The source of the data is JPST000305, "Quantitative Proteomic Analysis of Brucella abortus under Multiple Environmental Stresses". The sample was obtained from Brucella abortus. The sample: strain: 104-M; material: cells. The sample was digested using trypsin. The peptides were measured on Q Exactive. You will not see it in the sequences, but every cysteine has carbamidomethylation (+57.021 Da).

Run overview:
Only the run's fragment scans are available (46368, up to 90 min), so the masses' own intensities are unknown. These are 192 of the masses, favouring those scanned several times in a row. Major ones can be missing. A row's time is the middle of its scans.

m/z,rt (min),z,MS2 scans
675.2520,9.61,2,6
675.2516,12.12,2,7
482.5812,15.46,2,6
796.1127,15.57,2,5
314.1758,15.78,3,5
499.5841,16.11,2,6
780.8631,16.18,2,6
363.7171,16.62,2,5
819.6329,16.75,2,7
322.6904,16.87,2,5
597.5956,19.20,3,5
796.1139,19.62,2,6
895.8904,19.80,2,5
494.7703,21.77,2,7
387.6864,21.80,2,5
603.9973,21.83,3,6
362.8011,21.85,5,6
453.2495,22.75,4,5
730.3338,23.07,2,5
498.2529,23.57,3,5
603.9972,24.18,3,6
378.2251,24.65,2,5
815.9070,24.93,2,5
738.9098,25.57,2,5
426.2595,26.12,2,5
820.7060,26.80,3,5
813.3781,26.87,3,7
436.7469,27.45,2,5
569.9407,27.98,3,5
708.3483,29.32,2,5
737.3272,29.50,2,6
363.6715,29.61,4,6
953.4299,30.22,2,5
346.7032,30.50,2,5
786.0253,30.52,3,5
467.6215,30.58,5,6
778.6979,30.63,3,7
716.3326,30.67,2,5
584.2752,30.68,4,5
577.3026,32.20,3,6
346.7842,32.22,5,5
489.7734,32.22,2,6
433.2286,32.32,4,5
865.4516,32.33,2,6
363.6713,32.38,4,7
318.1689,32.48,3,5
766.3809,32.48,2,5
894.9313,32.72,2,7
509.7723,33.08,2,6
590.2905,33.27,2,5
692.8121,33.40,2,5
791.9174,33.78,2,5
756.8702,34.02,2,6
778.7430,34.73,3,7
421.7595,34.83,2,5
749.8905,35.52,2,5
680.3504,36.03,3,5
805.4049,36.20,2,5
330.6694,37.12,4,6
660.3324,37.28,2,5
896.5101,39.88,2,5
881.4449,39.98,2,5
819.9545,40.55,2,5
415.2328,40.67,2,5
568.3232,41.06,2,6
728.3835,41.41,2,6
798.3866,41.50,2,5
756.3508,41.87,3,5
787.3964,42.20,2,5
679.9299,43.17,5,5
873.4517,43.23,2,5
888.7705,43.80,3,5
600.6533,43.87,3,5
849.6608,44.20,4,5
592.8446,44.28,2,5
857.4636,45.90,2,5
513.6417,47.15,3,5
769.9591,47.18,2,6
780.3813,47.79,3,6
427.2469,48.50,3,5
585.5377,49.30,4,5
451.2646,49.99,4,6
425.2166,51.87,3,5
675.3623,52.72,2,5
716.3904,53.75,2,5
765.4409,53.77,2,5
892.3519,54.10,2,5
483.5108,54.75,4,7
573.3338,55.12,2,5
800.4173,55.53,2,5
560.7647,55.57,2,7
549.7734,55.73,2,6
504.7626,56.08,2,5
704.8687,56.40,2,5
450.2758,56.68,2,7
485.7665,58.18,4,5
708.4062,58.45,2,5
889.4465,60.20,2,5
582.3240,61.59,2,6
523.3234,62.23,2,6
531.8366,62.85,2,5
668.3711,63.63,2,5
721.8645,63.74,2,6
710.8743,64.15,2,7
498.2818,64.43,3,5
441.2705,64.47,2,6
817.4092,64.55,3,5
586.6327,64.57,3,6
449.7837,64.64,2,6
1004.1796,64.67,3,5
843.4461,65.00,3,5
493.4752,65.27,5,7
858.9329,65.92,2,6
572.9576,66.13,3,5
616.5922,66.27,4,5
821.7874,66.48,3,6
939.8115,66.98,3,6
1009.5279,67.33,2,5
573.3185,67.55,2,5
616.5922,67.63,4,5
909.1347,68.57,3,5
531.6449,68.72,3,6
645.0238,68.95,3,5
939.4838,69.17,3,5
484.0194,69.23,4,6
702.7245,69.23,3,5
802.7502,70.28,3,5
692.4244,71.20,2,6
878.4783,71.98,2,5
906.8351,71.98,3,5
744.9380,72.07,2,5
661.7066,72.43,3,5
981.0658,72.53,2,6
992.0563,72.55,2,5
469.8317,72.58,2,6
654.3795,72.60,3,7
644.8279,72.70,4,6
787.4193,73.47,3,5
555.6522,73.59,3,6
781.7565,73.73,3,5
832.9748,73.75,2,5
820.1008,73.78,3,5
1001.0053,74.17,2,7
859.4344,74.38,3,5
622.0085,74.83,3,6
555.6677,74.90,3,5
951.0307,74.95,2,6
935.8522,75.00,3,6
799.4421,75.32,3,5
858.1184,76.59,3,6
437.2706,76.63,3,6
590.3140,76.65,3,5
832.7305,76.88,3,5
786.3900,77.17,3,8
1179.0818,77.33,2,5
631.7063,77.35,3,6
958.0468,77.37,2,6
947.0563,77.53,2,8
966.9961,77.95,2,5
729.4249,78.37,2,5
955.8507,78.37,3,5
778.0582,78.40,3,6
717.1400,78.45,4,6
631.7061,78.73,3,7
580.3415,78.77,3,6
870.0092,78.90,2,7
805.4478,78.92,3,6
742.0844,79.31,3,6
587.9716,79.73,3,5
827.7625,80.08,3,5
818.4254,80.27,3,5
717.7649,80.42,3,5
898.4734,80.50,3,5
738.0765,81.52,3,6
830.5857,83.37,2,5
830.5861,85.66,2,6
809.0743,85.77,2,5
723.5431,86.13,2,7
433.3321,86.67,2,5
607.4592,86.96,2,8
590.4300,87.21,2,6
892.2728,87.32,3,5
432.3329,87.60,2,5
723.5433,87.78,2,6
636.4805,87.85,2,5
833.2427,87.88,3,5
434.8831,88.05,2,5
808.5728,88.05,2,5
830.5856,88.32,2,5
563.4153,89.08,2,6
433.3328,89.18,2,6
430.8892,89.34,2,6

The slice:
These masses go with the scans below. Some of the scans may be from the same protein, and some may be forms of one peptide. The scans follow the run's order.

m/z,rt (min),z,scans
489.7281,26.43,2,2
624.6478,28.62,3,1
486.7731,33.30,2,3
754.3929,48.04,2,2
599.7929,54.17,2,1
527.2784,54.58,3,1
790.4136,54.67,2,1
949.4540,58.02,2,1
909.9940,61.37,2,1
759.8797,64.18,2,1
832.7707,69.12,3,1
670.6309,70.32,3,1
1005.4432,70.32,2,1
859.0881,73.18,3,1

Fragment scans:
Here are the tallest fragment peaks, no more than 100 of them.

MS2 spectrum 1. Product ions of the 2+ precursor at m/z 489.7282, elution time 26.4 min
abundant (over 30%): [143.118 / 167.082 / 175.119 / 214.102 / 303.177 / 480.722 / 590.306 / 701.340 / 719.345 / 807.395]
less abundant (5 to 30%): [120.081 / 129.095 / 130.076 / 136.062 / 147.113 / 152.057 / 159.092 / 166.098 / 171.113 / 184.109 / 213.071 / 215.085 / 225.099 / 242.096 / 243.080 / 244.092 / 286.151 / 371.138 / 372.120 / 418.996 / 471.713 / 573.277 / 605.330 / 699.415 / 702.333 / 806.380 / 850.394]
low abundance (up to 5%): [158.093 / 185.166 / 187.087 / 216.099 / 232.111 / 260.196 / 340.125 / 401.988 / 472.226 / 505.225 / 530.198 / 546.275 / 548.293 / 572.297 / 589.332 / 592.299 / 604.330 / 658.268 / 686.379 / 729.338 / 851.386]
Proposed peptides:
#1 QMETWQR | 99%
Source protein: 3-oxoacyl-[acyl-carrier-protein] synthase 1 (BruAb1_0866, Q57DQ2)
Labelled peaks: 158.09 is y1-NH3, 159.09 is Imm-W, 175.12 is y1, 232.11 is a2, 242.10 is b2-H2O, 243.08 is b2-NH3, 286.15 is y2-NH3, 303.18 is y2, 371.14 is b3-H2O, 372.12 is b3-NH3, 472.23 is y3-NH3, 480.72 is parent-H2O++, 572.30 is y4-H2O, 573.28 is y4-NH3, 590.31 is y4, 658.27 is b5-H2O, 701.34 is y5-H2O, 719.35 is y5, 850.39 is y6

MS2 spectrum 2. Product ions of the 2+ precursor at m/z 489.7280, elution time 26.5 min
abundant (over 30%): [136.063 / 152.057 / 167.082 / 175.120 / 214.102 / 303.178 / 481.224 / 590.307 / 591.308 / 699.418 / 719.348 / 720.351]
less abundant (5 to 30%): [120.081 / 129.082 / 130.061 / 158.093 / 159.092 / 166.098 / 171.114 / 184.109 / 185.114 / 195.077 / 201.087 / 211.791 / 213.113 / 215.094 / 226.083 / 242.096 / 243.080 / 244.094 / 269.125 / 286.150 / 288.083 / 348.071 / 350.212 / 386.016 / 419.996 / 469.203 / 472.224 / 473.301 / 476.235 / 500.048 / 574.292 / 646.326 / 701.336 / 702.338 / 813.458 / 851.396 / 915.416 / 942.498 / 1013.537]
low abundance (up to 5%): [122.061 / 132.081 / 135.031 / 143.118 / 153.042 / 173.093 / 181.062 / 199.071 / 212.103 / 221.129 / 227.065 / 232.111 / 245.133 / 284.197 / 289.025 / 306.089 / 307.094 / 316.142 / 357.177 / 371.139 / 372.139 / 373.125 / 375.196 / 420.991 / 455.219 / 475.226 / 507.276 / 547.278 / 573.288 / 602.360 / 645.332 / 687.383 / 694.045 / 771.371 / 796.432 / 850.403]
The same precursor as scan 1 and at about the same time. The peaks in common include that scan's y1, y2, y4, y5 and y6.
Proposed peptides:
#1 QMETWQR | 98%
Source protein: 3-oxoacyl-[acyl-carrier-protein] synthase 1 (BruAb1_0866, Q57DQ2)
Labelled peaks: 158.09 is y1-NH3, 159.09 is Imm-W, 175.12 is y1, 232.11 is a2, 242.10 is b2-H2O, 243.08 is b2-NH3, 286.15 is y2-NH3, 303.18 is y2, 371.14 is b3-H2O, 573.29 is y4-NH3, 590.31 is y4, 701.34 is y5-H2O, 719.35 is y5, 850.40 is y6

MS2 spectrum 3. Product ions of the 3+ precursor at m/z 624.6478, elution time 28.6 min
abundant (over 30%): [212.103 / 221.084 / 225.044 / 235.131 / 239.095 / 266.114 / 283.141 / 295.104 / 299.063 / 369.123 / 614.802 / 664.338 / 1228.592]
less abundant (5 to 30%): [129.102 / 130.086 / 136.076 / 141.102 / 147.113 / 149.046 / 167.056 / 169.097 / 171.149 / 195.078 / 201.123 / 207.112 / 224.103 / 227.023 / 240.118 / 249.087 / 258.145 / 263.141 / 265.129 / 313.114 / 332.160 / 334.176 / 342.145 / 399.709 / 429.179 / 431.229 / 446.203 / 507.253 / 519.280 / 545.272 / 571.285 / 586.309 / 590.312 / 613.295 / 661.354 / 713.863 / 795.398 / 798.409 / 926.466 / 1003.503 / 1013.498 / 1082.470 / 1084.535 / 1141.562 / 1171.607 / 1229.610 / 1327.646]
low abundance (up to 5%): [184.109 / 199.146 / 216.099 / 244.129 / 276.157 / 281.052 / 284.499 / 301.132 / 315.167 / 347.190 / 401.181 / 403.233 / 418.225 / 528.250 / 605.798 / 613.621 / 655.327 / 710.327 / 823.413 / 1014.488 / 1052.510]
Proposed peptides:
#1 NPAYVVSGASGAHAATAAEK | 99%
Source protein: 3-oxoacyl-[acyl-carrier-protein] synthase 1 (BruAb1_0866, Q57DQ2)
Labelled peaks: 129.10 is y1-H2O, 130.09 is y1-NH3, 136.08 is Imm-Y, 141.10 is internal PA-CO, 147.11 is y1, 169.10 is internal PA, 171.15 is internal VV-CO, 184.11 is a2, 195.08 is b2-NH3, 199.15 is internal VV, 212.10 is b2, 216.10 is internal SGA, 244.13 is internal VSG, 258.15 is y2-H2O, 263.14 is internal YV, 265.13 is b3-H2O, 266.11 is b3-NH3, 276.16 is y2, 283.14 is b3, 315.17 is internal VSGA, 332.16 is internal PAY, 334.18 is internal AYV, 347.19 is y3, 399.71 is y8++, 418.23 is y4, 429.18 is b4-NH3, 431.23 is internal PAYV, 446.20 is b4, 507.25 is y11++, 519.28 is y5, 528.25 is b5-NH3, 545.27 is b5, 571.29 is y13++, 590.31 is y6, 605.80 is y14-H2O++, 614.80 is y14++, 655.33 is y15-H2O++, 661.35 is y7, 664.34 is y15++, 713.86 is y16++, 795.40 is y17++, 798.41 is y8, 926.47 is y10, 1003.50 is b11, 1013.50 is y11, 1084.54 is y12, 1141.56 is y13, 1228.59 is y14, 1327.65 is y15

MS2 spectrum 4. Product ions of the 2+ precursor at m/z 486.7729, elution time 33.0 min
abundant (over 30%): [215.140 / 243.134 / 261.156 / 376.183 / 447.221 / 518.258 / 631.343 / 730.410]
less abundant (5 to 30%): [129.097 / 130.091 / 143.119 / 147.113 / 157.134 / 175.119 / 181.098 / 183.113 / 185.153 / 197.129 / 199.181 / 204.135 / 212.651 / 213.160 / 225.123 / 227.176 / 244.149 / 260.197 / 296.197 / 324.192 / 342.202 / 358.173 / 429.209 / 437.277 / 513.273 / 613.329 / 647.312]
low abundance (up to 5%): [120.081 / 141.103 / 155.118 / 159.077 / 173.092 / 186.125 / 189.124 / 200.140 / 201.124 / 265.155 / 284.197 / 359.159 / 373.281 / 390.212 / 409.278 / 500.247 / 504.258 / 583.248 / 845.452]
Proposed peptides:
#1 ELVLAAN[+0.9840]GGK | 99%
Source protein: 3-oxoacyl-[acyl-carrier-protein] synthase 1 (BruAb1_0866, Q57DQ2)
Labelled peaks: 147.11 is y1, 186.13 is y2-H2O, 204.14 is y2, 213.16 is internal LV, 215.14 is a2, 225.12 is b2-H2O, 243.13 is b2, 261.16 is y3, 284.20 is internal VLA, 324.19 is b3-H2O, 342.20 is b3, 358.17 is y4-H2O, 359.16 is y4-NH3, 376.18 is y4, 437.28 is b4-H2O, 447.22 is y5, 518.26 is y6, 631.34 is y7, 730.41 is y8

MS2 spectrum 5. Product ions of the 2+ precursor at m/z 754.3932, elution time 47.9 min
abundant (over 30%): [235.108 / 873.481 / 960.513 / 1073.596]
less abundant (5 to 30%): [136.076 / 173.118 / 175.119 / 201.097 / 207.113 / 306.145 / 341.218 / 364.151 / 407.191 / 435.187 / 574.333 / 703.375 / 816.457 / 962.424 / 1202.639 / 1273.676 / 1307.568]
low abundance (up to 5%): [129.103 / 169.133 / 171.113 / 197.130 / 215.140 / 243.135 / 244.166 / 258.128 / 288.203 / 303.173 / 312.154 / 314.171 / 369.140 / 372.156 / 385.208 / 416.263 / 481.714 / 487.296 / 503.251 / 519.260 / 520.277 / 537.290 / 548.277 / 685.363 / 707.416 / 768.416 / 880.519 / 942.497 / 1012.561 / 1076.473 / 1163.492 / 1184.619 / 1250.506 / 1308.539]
Proposed peptides:
#1 AYAEISGIESAQIR | 99%
Source protein: 3-oxoacyl-[acyl-carrier-protein] synthase 1 (BruAb1_0866, Q57DQ2)
Labelled peaks: 136.08 is Imm-Y, 171.11 is internal GI, 175.12 is y1, 207.11 is a2, 215.14 is internal EI-CO, 235.11 is b2, 243.14 is internal EI, 288.20 is y2, 306.15 is b3, 314.17 is internal AEI, 364.15 is internal YAE, 407.19 is a4, 416.26 is y3, 435.19 is b4, 487.30 is y4, 520.28 is a5, 548.28 is b5, 574.33 is y5, 685.36 is y6-H2O, 703.38 is y6, 816.46 is y7, 873.48 is y8, 942.50 is y9-H2O, 960.51 is y9, 1073.60 is y10, 1184.62 is y11-H2O, 1202.64 is y11, 1273.68 is y12

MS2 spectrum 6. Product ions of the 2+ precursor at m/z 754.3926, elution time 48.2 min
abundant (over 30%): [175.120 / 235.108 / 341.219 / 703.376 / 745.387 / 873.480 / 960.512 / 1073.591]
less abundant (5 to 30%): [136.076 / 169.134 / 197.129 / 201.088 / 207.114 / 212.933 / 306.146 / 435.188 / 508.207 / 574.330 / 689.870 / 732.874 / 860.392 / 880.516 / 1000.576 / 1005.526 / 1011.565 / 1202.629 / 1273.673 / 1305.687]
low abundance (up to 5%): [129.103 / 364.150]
The same precursor as scan 5 and at about the same time. Recurring here: scan 5's y1, y5, y6, y8, y9, y10, y11 and y12.
Proposed peptides:
#1 AYAEISGIESAQIR | 99%
Source protein: 3-oxoacyl-[acyl-carrier-protein] synthase 1 (BruAb1_0866, Q57DQ2)
Labelled peaks: 136.08 is Imm-Y, 175.12 is y1, 201.09 is internal AE, 207.11 is a2, 235.11 is b2, 306.15 is b3, 364.15 is internal YAE, 435.19 is b4, 574.33 is y5, 703.38 is y6, 745.39 is parent-H2O++, 873.48 is y8, 960.51 is y9, 1073.59 is y10, 1202.63 is y11, 1273.67 is y12

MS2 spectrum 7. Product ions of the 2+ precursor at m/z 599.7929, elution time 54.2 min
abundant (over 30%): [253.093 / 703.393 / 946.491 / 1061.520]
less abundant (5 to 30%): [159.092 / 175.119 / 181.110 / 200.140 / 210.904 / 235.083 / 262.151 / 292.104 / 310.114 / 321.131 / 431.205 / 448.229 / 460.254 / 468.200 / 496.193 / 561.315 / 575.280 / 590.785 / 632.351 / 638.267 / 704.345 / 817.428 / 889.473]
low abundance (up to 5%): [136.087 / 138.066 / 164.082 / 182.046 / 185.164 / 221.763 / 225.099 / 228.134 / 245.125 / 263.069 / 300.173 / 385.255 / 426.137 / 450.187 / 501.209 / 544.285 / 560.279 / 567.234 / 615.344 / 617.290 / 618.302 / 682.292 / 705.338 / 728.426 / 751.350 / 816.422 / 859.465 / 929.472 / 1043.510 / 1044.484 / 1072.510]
Proposed peptides:
#1 HDGWAALWSR | 99%
Source protein: 3-oxoacyl-[acyl-carrier-protein] synthase 1 (BruAb1_0866, Q57DQ2)
Labelled peaks: 159.09 is Imm-W, 175.12 is y1, 225.10 is a2, 235.08 is b2-H2O, 245.13 is y2-NH3, 253.09 is b2, 262.15 is y2, 292.10 is b3-H2O, 300.17 is internal LW, 310.11 is b3, 431.21 is y3-NH3, 448.23 is y3, 468.20 is a4, 496.19 is b4, 544.29 is y4-NH3, 561.32 is y4, 567.23 is b5, 590.79 is parent-H2O++, 632.35 is y5, 638.27 is b6, 703.39 is y6, 751.35 is b7, 889.47 is y7, 929.47 is y8-NH3, 946.49 is y8, 1043.51 is y9-H2O, 1044.48 is y9-NH3, 1061.52 is y9

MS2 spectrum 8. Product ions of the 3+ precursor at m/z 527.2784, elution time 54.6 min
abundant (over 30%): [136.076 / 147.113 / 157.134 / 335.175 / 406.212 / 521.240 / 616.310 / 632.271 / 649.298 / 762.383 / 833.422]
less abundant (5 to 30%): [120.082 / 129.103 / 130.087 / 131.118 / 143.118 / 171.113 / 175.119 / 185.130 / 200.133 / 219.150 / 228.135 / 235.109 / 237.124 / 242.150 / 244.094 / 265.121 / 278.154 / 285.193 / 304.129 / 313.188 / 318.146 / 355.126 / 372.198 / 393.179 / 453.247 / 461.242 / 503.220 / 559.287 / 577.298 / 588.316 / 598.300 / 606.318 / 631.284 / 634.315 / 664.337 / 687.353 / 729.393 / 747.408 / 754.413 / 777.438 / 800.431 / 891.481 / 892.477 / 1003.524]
Proposed peptides:
#1 LGTYAAGLALQDAGMK | 99%
Source protein: 3-oxoacyl-[acyl-carrier-protein] synthase 1 (BruAb1_0866, Q57DQ2)
Labelled peaks: 129.10 is y1-H2O, 130.09 is y1-NH3, 136.08 is Imm-Y, 143.12 is a2, 147.11 is y1, 157.13 is internal LA-CO, 171.11 is b2, 185.13 is internal LA, 235.11 is internal YA, 237.12 is internal TY-CO, 242.15 is internal LQ, 244.09 is internal QD, 265.12 is internal TY, 278.15 is y2, 313.19 is internal ALQ, 318.15 is y3-NH3, 335.18 is y3, 393.18 is internal GTYA, 406.21 is y4, 521.24 is y5, 559.29 is b6-H2O, 577.30 is b6, 616.31 is b7-H2O, 631.28 is y6-H2O, 632.27 is y6-NH3, 634.32 is b7, 649.30 is y6, 729.39 is b8-H2O, 747.41 is b8, 762.38 is y7, 800.43 is b9-H2O, 833.42 is y8, 1003.52 is y10

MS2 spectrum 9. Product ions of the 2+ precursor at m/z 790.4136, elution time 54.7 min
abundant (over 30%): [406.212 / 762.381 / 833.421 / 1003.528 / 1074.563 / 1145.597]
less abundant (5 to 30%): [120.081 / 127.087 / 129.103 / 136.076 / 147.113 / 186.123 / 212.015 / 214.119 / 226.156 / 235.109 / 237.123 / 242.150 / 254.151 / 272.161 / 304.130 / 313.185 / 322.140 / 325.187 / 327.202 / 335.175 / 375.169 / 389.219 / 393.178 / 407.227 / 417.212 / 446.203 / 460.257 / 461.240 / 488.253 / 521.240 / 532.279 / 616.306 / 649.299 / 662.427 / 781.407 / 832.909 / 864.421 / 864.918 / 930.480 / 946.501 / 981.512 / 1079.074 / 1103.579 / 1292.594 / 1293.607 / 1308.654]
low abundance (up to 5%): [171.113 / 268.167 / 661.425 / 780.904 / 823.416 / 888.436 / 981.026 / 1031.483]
The same neutral mass as scan 8, at another charge and at about the same time. Shared peaks include scan 8's y1, y3, y4, y5, y6, y7, y8 and y10.
Proposed peptides:
#1 LGTYAAGLALQDAGMK | 99%
Source protein: 3-oxoacyl-[acyl-carrier-protein] synthase 1 (BruAb1_0866, Q57DQ2)
Labelled peaks: 129.10 is y1-H2O, 136.08 is Imm-Y, 147.11 is y1, 171.11 is b2, 235.11 is internal YA, 242.15 is internal LQ, 254.15 is b3-H2O, 272.16 is b3, 304.13 is internal GTY-H2O, 313.19 is internal ALQ, 322.14 is internal GTY, 335.18 is y3, 393.18 is internal GTYA, 406.21 is y4, 417.21 is y8++, 488.25 is b5-H2O, 521.24 is y5, 616.31 is b7-H2O, 649.30 is y6, 762.38 is y7, 781.41 is parent-H2O++, 833.42 is y8, 946.50 is y9, 1003.53 is y10, 1074.56 is y11, 1145.60 is y12, 1308.65 is y13

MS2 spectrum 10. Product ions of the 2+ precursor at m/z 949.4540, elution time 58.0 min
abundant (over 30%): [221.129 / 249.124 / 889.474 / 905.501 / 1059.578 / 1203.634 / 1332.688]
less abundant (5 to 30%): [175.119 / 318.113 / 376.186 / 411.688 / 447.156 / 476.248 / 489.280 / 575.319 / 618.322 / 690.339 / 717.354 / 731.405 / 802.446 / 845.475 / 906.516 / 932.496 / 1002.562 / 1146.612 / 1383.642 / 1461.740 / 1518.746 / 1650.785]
Proposed peptides:
#1 TFMGEEGSGISAIETAAAR | 99%
Source protein: 3-oxoacyl-[acyl-carrier-protein] synthase 1 (BruAb1_0866, Q57DQ2)
Labelled peaks: 175.12 is y1, 221.13 is a2, 249.12 is b2, 318.11 is internal MGE, 447.16 is internal MGEE, 489.28 is y5, 618.32 is y6, 731.41 is y7, 802.45 is y8, 889.47 is y9, 1002.56 is y10, 1059.58 is y11, 1146.61 is y12, 1203.63 is y13, 1332.69 is y14, 1518.75 is y16

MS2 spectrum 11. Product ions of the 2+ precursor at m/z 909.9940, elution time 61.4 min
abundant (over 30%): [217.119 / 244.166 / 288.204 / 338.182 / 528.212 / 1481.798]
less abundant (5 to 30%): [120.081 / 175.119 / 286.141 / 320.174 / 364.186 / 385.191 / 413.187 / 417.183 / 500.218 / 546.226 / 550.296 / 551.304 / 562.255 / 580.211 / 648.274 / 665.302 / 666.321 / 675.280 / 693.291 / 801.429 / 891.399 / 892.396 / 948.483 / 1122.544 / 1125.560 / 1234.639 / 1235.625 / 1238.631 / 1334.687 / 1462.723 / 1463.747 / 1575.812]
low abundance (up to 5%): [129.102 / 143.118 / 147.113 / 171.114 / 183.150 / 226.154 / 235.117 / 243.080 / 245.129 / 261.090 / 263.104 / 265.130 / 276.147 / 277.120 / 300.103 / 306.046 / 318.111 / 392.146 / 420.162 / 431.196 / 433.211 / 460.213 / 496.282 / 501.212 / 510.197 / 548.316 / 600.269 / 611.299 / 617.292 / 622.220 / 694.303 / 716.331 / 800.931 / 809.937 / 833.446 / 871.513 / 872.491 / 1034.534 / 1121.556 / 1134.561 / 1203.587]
Proposed peptides:
#1 TVHPLGEVDWSLQIPK | 99%
Source protein: 3-oxoacyl-[acyl-carrier-protein] synthase 1 (BruAb1_0866, Q57DQ2)
Labelled peaks: 129.10 is y1-H2O, 147.11 is y1, 226.15 is y2-H2O, 244.17 is y2, 286.14 is internal GEV, 320.17 is b3-H2O, 338.18 is b3, 548.32 is b5, 611.30 is b11++, 800.93 is y14-H2O++, 801.43 is y14-NH3++, 809.94 is y14++, 833.45 is b8, 871.51 is y7, 948.48 is b9, 1134.56 is b10, 1203.59 is b11-H2O, 1334.69 is b12, 1462.72 is b13, 1481.80 is y13, 1575.81 is b14

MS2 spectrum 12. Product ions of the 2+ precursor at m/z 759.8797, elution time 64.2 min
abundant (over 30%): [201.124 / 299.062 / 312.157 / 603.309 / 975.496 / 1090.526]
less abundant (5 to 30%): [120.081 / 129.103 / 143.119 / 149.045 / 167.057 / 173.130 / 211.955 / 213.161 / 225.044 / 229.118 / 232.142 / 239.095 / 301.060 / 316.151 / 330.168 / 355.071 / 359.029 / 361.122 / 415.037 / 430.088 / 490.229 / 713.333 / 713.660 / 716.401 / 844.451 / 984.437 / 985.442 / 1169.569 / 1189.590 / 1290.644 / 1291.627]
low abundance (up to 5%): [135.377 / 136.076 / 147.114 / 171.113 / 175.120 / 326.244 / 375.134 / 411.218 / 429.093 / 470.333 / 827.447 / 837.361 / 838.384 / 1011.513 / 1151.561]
Proposed peptides:
#1 DITVDMQILEEGR | 99%
Source protein: 3-oxoacyl-[acyl-carrier-protein] synthase 1 (BruAb1_0866, Q57DQ2)
Labelled peaks: 175.12 is y1, 201.12 is a2, 229.12 is b2, 232.14 is y2, 312.16 is b3-H2O, 316.15 is internal TVD, 330.17 is b3, 375.13 is internal DMQ, 490.23 is y4, 603.31 is y5, 716.40 is y6, 844.45 is y7, 975.50 is y8, 1011.51 is b9-H2O, 1090.53 is y9, 1189.59 is y10, 1290.64 is y11

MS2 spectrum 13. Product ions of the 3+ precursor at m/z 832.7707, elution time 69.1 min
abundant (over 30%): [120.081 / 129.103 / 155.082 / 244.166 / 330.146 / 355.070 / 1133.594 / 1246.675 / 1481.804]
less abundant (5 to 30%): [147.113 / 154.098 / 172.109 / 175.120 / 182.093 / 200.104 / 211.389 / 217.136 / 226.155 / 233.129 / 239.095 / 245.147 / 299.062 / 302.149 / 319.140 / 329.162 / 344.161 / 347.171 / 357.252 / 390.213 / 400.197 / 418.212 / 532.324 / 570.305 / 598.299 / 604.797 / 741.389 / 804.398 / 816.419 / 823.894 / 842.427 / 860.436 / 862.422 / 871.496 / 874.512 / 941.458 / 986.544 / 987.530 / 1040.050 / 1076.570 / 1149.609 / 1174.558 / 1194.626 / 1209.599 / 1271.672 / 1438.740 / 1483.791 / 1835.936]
Against scan 11, this peptide measures about 677.32 Da heavier. Shared peaks include scan 11's y1, y2, y7 and y13.
Proposed peptides:
#1 QAFAPYTVHPLGEVDWSLQIPK | 90%
Source protein: 3-oxoacyl-[acyl-carrier-protein] synthase 1 (BruAb1_0866, Q57DQ2)
Labelled peaks: 120.08 is Imm-F, 129.10 is y1-H2O, 147.11 is y1, 172.11 is a2, 182.09 is b2-H2O, 200.10 is b2, 226.16 is y2-H2O, 244.17 is y2, 329.16 is b3-H2O, 330.15 is b3-NH3, 347.17 is b3, 357.25 is y3, 390.21 is a4, 400.20 is b4-H2O, 418.21 is b4, 598.30 is internal PYTVH, 604.80 is b11-NH3++, 741.39 is y13++, 804.40 is b15-H2O++, 860.44 is b8-H2O, 871.50 is y7, 941.46 is b17-NH3++, 986.54 is y8, 1040.05 is y18++, 1271.67 is y11, 1481.80 is y13

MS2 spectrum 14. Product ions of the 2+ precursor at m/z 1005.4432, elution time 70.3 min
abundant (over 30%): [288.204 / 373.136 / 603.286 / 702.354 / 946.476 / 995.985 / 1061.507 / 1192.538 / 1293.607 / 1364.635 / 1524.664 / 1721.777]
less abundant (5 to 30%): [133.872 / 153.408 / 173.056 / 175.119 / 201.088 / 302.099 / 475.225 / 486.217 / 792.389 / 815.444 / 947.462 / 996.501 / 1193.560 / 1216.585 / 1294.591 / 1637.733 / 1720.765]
Proposed peptides:
#1 GDEALCATMDMIVGAGGGER | 99%
Source protein: 3-oxoacyl-[acyl-carrier-protein] synthase 1 (BruAb1_0866, Q57DQ2)
Labelled peaks: 173.06 is b2, 175.12 is y1, 201.09 is internal EA, 302.10 is b3, 373.14 is b4, 475.23 is y5, 486.22 is b5, 603.29 is y7, 702.35 is y8, 815.44 is y9, 946.48 is y10, 1061.51 is y11, 1192.54 is y12, 1293.61 is y13, 1364.64 is y14, 1524.66 is y15, 1637.73 is y16

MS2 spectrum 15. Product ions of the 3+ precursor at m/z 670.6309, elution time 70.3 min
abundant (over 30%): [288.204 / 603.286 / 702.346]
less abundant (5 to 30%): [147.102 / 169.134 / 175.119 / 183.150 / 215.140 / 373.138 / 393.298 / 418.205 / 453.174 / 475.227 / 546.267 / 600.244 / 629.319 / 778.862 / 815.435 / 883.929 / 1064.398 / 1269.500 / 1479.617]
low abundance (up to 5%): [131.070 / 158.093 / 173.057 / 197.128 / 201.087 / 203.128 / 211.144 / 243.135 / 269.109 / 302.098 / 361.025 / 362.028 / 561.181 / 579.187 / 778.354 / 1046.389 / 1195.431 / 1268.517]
Same neutral mass as scan 14, at another charge and at about the same time. Shared peaks include scan 14's b2, b3, b4, y1, y5, y7, y8 and y9.
Proposed peptides:
#1 GDEALCATMDMIVGAGGGER | 99%
Source protein: 3-oxoacyl-[acyl-carrier-protein] synthase 1 (BruAb1_0866, Q57DQ2)
Labelled peaks: 158.09 is y1-NH3, 173.06 is b2, 175.12 is y1, 201.09 is internal EA, 302.10 is b3, 373.14 is b4, 418.21 is y4, 475.23 is y5, 546.27 is y6, 603.29 is y7, 702.35 is y8, 815.44 is y9, 1046.39 is b10-H2O, 1064.40 is b10, 1195.43 is b11

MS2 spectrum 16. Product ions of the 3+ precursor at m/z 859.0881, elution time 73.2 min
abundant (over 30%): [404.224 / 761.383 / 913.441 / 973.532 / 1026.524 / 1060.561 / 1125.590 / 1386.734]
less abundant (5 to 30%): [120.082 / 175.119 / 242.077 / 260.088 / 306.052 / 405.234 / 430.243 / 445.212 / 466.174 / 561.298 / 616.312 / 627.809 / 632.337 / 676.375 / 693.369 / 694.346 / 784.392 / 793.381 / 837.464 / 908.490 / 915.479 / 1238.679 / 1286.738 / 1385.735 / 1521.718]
Proposed peptides:
#1 DGSAGGGMISGSGGVFLVLESVDHAQK | 90%
Source protein: 3-oxoacyl-[acyl-carrier-protein] synthase 1 (BruAb1_0866, Q57DQ2)
Labelled peaks: 120.08 is Imm-F, 242.08 is b3-H2O, 260.09 is b3, 693.37 is y12++, 784.39 is y7, 913.44 is y8, 915.48 is y18++, 1026.52 is y9, 1125.59 is y10, 1238.68 is y11, 1385.74 is y12

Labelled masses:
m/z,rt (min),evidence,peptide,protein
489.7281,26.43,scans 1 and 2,QMETWQR,3-oxoacyl-[acyl-carrier-protein] synthase 1 (Q57DQ2)
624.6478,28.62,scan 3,NPAYVVSGASGAHAATAAEK,3-oxoacyl-[acyl-carrier-protein] synthase 1 (Q57DQ2)
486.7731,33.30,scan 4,ELVLAAN[+0.9840]GGK,3-oxoacyl-[acyl-carrier-protein] synthase 1 (Q57DQ2)
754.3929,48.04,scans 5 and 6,AYAEISGIESAQIR,3-oxoacyl-[acyl-carrier-protein] synthase 1 (Q57DQ2)
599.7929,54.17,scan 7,HDGWAALWSR,3-oxoacyl-[acyl-carrier-protein] synthase 1 (Q57DQ2)
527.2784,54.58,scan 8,LGTYAAGLALQDAGMK,3-oxoacyl-[acyl-carrier-protein] synthase 1 (Q57DQ2)
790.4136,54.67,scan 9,LGTYAAGLALQDAGMK,3-oxoacyl-[acyl-carrier-protein] synthase 1 (Q57DQ2)
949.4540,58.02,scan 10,TFMGEEGSGISAIETAAAR,3-oxoacyl-[acyl-carrier-protein] synthase 1 (Q57DQ2)
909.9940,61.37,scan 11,TVHPLGEVDWSLQIPK,3-oxoacyl-[acyl-carrier-protein] synthase 1 (Q57DQ2)
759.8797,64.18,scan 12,DITVDMQILEEGR,3-oxoacyl-[acyl-carrier-protein] synthase 1 (Q57DQ2)
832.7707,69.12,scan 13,QAFAPYTVHPLGEVDWSLQIPK,3-oxoacyl-[acyl-carrier-protein] synthase 1 (Q57DQ2)
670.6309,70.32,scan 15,GDEALCATMDMIVGAGGGER,3-oxoacyl-[acyl-carrier-protein] synthase 1 (Q57DQ2)
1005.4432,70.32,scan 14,GDEALCATMDMIVGAGGGER,3-oxoacyl-[acyl-carrier-protein] synthase 1 (Q57DQ2)
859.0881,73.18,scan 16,DGSAGGGMISGSGGVFLVLESVDHAQK,3-oxoacyl-[acyl-carrier-protein] synthase 1 (Q57DQ2)

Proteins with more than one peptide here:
- Scans 1, 2, 3, 4, 5, 6, 7, 8, 9, 10, 11, 12, 13, 14, 15 and 16: 12 peptides of 3-oxoacyl-[acyl-carrier-protein] synthase 1 (BruAb1_0866, Q57DQ2). These scans cover residues 40-61, 67-122, 168-186, 220-256, 261-274 and 286-315 of its 393 residues.